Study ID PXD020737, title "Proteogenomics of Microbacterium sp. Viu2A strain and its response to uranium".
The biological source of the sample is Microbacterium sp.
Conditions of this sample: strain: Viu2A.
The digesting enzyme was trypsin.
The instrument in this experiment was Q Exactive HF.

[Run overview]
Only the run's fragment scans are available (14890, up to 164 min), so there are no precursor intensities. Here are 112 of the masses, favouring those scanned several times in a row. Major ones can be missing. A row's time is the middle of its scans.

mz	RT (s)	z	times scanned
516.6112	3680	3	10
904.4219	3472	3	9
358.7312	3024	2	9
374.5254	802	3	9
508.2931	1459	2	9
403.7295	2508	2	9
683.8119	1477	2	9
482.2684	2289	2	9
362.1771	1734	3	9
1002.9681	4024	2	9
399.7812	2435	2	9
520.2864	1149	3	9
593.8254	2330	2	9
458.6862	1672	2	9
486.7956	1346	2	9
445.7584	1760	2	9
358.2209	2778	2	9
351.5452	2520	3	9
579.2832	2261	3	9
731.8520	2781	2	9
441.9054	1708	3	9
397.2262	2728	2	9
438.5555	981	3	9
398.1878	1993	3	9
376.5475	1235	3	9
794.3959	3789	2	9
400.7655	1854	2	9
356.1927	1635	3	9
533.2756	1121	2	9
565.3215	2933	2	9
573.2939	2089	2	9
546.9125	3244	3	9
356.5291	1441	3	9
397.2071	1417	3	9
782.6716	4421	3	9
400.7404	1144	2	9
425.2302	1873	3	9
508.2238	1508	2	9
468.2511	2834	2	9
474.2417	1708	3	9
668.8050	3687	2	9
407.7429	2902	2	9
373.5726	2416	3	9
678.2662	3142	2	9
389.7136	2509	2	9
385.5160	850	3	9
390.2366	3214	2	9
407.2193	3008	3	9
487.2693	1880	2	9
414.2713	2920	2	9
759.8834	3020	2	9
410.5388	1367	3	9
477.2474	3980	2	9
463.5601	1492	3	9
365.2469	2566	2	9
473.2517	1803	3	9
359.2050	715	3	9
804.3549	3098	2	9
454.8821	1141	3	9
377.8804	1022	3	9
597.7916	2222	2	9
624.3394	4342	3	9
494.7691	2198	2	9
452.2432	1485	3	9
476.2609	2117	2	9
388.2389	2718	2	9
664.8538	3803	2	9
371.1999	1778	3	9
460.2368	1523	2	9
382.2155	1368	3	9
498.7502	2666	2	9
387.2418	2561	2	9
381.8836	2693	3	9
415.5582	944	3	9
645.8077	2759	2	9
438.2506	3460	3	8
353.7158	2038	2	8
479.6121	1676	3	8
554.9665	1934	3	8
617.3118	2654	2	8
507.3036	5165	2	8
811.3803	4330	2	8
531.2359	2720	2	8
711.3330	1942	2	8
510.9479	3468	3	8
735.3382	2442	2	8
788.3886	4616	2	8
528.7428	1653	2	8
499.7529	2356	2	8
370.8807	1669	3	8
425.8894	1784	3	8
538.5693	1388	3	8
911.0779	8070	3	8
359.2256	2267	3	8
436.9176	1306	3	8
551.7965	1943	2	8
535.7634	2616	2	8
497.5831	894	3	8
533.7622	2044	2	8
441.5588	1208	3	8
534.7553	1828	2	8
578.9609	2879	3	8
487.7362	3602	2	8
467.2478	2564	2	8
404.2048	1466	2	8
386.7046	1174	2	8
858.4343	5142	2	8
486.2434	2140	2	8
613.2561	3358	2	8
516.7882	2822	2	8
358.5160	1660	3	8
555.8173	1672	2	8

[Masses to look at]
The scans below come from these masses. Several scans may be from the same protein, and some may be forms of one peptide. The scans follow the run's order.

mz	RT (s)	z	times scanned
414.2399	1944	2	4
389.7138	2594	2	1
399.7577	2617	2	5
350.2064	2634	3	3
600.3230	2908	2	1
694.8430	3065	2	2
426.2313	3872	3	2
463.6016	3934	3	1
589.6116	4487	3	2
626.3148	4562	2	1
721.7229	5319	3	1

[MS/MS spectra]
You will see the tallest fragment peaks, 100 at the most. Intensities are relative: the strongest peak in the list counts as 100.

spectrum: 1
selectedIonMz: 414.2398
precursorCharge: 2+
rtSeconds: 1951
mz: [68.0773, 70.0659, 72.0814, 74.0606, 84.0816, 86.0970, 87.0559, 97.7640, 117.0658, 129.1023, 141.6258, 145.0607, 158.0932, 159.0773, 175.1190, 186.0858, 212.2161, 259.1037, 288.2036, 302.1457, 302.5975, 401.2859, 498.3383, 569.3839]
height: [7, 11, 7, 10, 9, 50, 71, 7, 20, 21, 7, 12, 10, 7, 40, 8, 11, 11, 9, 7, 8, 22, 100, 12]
Peptide call: GSNAPILR
Conf.: 0.99
Competing matches: none found
Protein: 1-(5-phosphoribosyl)-5-[(5-phosphoribosylamino)methylideneamino] imidazole-4-carboxamide isomerase (hisA, A0A4Y4B3E9, Microbacterium maritypicum)
Annotated peaks:
- y1, 175.1190
- y2, 288.2036
- y3, 401.2859
- y4, 498.3383
- y5, 569.3839
- b2, 145.0607
- b3, 259.1037
- y1-NH3, 158.0932
- a2, 117.0658
- internal-NA, 186.0858
- imm. P, 70.0659
- imm. L/I, 86.0970
- imm. N, 87.0559

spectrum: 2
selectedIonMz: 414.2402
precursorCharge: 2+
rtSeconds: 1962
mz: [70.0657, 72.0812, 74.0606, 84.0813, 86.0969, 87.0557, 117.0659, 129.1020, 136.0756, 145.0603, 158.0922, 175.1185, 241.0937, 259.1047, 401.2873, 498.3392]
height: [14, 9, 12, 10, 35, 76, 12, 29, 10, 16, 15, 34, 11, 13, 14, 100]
The same precursor as scan 1 and at about the same time. Recurring here: scan 1's b2, b3, y1, y3 and y4.
Peptide call: GSNAPILR
Conf.: 0.99
Competing matches: none found
Protein: 1-(5-phosphoribosyl)-5-[(5-phosphoribosylamino)methylideneamino] imidazole-4-carboxamide isomerase (hisA, A0A4Y4B3E9, Microbacterium maritypicum)
Annotated peaks:
- y1, 175.1185
- y3, 401.2873
- y4, 498.3392
- b2, 145.0603
- b3, 259.1047
- y1-NH3, 158.0922
- b3-H2O, 241.0937
- a2, 117.0659
- imm. P, 70.0657
- imm. L/I, 86.0969
- imm. N, 87.0557

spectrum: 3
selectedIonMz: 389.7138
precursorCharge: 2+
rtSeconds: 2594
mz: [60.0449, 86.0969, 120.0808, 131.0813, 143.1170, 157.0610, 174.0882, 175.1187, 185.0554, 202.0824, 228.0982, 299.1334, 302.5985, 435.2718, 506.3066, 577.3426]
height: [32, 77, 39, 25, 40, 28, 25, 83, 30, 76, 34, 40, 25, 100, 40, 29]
Peptide call: SNAALFR
Conf.: 0.99
Competing matches: none found
Protein: 2-amino-3-ketobutyrate coenzyme A ligase (kbl, A0AAD3X5W5, Microbacterium maritypicum)
Annotated peaks:
- y1, 175.1187
- y3, 435.2718
- y4, 506.3066
- y5, 577.3426
- b2, 202.0824
- b2-NH3, 185.0554
- a1, 60.0449
- a2, 174.0882
- imm. L/I, 86.0969
- imm. F, 120.0808

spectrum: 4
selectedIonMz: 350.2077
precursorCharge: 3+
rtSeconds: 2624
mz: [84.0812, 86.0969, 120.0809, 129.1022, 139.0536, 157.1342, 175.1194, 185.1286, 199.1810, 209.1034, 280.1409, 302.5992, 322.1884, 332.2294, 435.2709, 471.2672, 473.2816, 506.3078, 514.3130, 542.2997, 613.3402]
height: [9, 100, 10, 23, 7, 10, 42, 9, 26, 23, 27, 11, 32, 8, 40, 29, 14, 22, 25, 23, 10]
Peptide call: LRSNAALFR picked at isotope +1
Conf.: 0.99
Competing matches: none found
Protein: 2-amino-3-ketobutyrate coenzyme A ligase (kbl, A0AAD3X5W5, Microbacterium maritypicum)
Annotated peaks:
- y1, 175.1194
- y2, 322.1884
- y3, 435.2709
- y4, 506.3078
- b4, 471.2672
- b5, 542.2997
- b6, 613.3402
- a5, 514.3130
- internal-AL-CO, 157.1342
- internal-AL, 185.1286
- imm. L/I, 86.0969
- imm. F, 120.0809

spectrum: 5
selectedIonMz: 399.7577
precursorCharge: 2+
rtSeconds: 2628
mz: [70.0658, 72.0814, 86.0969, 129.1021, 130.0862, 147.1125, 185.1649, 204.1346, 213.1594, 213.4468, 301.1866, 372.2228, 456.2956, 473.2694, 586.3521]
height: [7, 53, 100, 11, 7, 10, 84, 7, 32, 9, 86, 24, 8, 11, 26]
Peptide call: VLLTAPGK
Conf.: 0.99
Competing matches: none found
Protein: Glyceraldehyde-3-phosphate dehydrogenase (F6W70_04825, A0AAD3ZZN4, Microbacterium maritypicum)
Annotated peaks:
- y1, 147.1125
- y2, 204.1346
- y3, 301.1866
- y4, 372.2228
- y5, 473.2694
- y6, 586.3521
- b2, 213.1594
- y1-H2O, 129.1021
- y1-NH3, 130.0862
- a2, 185.1649
- imm. P, 70.0658
- imm. V, 72.0814
- imm. L/I, 86.0969

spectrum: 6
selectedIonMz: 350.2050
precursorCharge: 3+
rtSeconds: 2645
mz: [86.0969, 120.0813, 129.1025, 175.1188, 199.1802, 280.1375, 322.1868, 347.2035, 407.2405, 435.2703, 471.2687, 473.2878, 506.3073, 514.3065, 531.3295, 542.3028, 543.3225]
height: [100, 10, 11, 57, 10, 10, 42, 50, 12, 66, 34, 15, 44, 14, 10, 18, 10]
Peptide call: LRSNAALFR picked at isotope +1
Conf.: 0.90
Competing matches: none found
Protein: 2-amino-3-ketobutyrate coenzyme A ligase (kbl, A0AAD3X5W5, Microbacterium maritypicum)
Annotated peaks:
- y1, 175.1188
- y2, 322.1868
- y3, 435.2703
- y4, 506.3073
- b4, 471.2687
- b5, 542.3028
- a5, 514.3065
- imm. L/I, 86.0969
- imm. F, 120.0813

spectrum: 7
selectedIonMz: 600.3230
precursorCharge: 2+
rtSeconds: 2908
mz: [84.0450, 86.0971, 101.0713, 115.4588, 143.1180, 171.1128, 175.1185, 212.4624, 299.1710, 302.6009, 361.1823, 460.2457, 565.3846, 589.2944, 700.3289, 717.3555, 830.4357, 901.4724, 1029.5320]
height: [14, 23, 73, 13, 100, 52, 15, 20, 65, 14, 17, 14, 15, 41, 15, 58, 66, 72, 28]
Peptide call: AVQALQEVGER
Conf.: 0.99
Competing matches: none found
Protein: DUF445 domain-containing protein (PWF71_12275, A0AAJ5SLR3, Microbacterium maritypicum)
Annotated peaks:
- y1, 175.1185
- y3, 361.1823
- y4, 460.2457
- y5, 589.2944
- y6, 717.3555
- y7, 830.4357
- y8, 901.4724
- y9, 1029.5320
- b2, 171.1128
- b3, 299.1710
- y6-NH3, 700.3289
- a2, 143.1180
- imm. E-H2O, 84.0450
- imm. L/I, 86.0971
- imm. Q, 101.0713

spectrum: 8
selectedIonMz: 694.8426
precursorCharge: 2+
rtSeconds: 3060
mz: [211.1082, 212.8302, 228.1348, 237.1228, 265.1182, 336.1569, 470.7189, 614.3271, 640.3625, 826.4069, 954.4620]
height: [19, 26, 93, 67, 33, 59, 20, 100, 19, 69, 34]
Peptide call: TYAVGAPDPAAAER
Conf.: 0.90
Competing matches: none found
Protein: Putative dipeptidase PepE (MLI01_01380, A0A4Y4B5R5, Microbacterium maritypicum)
Annotated peaks:
- y6, 614.3271
- y8, 826.4069
- y10, 954.4620
- b2, 265.1182
- b3, 336.1569
- a2, 237.1228
- internal-AVG, 228.1348

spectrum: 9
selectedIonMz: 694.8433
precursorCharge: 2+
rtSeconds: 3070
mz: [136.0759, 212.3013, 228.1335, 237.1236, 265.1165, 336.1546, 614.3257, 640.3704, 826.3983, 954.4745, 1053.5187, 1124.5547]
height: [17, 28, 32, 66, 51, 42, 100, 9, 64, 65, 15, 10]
Same precursor as scan 8 and at about the same time. Shared peaks include that scan's b2, b3, y6, y8 and y10.
Peptide call: TYAVGAPDPAAAER
Conf.: 0.90
Competing matches: none found
Protein: Putative dipeptidase PepE (MLI01_01380, A0A4Y4B5R5, Microbacterium maritypicum)
Annotated peaks:
- y6, 614.3257
- y8, 826.3983
- y10, 954.4745
- y11, 1053.5187
- y12, 1124.5547
- b2, 265.1165
- b3, 336.1546
- a2, 237.1236
- internal-AVG, 228.1335
- imm. Y, 136.0759

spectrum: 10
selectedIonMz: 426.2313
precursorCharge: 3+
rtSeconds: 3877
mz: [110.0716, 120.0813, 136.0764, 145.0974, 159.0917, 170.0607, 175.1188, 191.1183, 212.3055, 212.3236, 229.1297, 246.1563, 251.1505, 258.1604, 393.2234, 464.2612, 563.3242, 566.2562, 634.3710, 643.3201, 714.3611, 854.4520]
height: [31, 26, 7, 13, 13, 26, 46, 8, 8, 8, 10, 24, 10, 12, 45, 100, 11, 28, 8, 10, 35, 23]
Peptide call: TALHGYAVAFAR
Conf.: 0.99
Competing matches: none found
Protein: Pyruvate carboxylase (MLI01_11040, A0A4Y4B617, Microbacterium maritypicum)
Annotated peaks:
- y1, 175.1188
- y2, 246.1563
- y3, 393.2234
- y4, 464.2612
- y5, 563.3242
- y6, 634.3710
- y8, 854.4520
- b6, 643.3201
- b7, 714.3611
- y2-NH3, 229.1297
- a2, 145.0974
- internal-LH, 251.1505
- imm. H, 110.0716
- imm. F, 120.0813
- imm. Y, 136.0764

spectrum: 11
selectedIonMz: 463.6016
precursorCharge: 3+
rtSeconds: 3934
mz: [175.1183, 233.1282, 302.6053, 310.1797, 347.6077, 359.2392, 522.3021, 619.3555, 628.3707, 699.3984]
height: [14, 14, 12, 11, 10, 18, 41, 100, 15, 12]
Peptide call: TKDLVAAAPYLAR
Conf.: 0.99
Competing matches: none found
Protein: Pyruvate carboxylase (MLI01_11040, A0A4Y4B617, Microbacterium maritypicum)
Annotated peaks:
- y1, 175.1183
- y3, 359.2392
- y4, 522.3021
- y5, 619.3555
- y5^2+, 310.1797
- b6, 628.3707
- b7, 699.3984

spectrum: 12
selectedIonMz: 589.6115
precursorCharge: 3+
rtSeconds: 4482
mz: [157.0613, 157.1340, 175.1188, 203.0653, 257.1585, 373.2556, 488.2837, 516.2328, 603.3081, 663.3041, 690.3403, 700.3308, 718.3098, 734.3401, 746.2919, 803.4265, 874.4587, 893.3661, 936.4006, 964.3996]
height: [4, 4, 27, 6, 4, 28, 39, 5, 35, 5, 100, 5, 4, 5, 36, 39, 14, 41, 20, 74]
Peptide call: DDERTEFALSDDVVR
Conf.: 0.99
Competing matches: none found
Protein: FHA domain-containing protein (PWF71_14210, A0AAJ5VA24, Microbacterium maritypicum)
Annotated peaks:
- y1, 175.1188
- y3, 373.2556
- y4, 488.2837
- y5, 603.3081
- y6, 690.3403
- y7, 803.4265
- y8, 874.4587
- b6, 746.2919
- b7, 893.3661
- b8, 964.3996
- y2-NH3, 257.1585
- a2, 203.0653
- a8, 936.4006

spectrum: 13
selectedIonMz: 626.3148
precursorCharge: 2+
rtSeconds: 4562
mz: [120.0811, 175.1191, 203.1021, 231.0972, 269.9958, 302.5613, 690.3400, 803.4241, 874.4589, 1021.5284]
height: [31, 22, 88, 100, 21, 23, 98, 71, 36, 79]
Relative to scan 12, this peptide measures about 515.20 Da lighter. Shared peaks include that scan's y1, y6, y7 and y8. Moved by the same mass: scan 12's b6 to 231.0972 (b2 here).
Peptide call: TEFALSDDVVR
Conf.: 0.99
Competing matches: none found
Protein: FHA domain-containing protein (PWF71_14210, A0AAJ5VA24, Microbacterium maritypicum)
Annotated peaks:
- y1, 175.1191
- y6, 690.3400
- y7, 803.4241
- y8, 874.4589
- y9, 1021.5284
- b2, 231.0972
- a2, 203.1021
- imm. F, 120.0811

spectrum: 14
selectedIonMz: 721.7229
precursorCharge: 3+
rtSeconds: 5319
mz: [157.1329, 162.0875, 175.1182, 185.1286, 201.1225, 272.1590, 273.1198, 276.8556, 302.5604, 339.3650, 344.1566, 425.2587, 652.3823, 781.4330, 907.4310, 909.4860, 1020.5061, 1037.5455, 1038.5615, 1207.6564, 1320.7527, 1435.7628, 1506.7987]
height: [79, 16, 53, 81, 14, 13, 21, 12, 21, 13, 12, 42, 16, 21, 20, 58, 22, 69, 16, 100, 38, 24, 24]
Peptide call: IASGQSLADLGLQQENLHLR
Conf.: 0.99
Competing matches: none found
Protein: Pyruvate carboxylase (MLI01_11040, A0A4Y4B617, Microbacterium maritypicum)
Annotated peaks:
- y1, 175.1182
- y3, 425.2587
- y5, 652.3823
- y6, 781.4330
- y7, 909.4860
- y8, 1037.5455
- y10, 1207.6564
- y11, 1320.7527
- y12, 1435.7628
- y13, 1506.7987
- b2, 185.1286
- b3, 272.1590
- y8-NH3, 1020.5061
- a2, 157.1329
- internal-SL, 201.1225
- internal-SGQ, 273.1198
- internal-ASGQ, 344.1566

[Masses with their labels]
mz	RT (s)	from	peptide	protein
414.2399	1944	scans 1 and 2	GSNAPILR	hisA
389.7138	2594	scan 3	SNAALFR	kbl
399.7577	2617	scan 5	VLLTAPGK	Glyceraldehyde-3-phosphate dehydrogenase (A0AAD3ZZN4)
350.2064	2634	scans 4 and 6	LRSNAALFR picked at isotope +1	kbl
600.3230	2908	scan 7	AVQALQEVGER	DUF445 domain-containing protein (A0AAJ5SLR3)
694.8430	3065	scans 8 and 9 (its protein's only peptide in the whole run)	TYAVGAPDPAAAER	Putative dipeptidase PepE (A0A4Y4B5R5) (rests on one peptide)
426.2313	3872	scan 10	TALHGYAVAFAR	Pyruvate carboxylase (A0A4Y4B617)
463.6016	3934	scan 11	TKDLVAAAPYLAR	Pyruvate carboxylase (A0A4Y4B617)
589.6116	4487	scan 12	DDERTEFALSDDVVR	FHA domain-containing protein (A0AAJ5VA24)
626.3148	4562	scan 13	TEFALSDDVVR	FHA domain-containing protein (A0AAJ5VA24)
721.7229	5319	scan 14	IASGQSLADLGLQQENLHLR	Pyruvate carboxylase (A0A4Y4B617)

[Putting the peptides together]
- Scans 3, 4 and 6: 2 peptides of 2-amino-3-ketobutyrate coenzyme A ligase (kbl, A0AAD3X5W5, Microbacterium maritypicum). These scans cover residues 299-307 of its 392 residues.
- Scans 10, 11 and 14: 3 peptides of Pyruvate carboxylase (MLI01_11040, A0A4Y4B617, Microbacterium maritypicum). These scans cover residues 253-264, 319-338 and 550-562 of its 1135 residues.
- Scans 12 and 13: 2 peptides of FHA domain-containing protein (PWF71_14210, A0AAJ5VA24, Microbacterium maritypicum). These scans cover residues 35-49 of its 159 residues.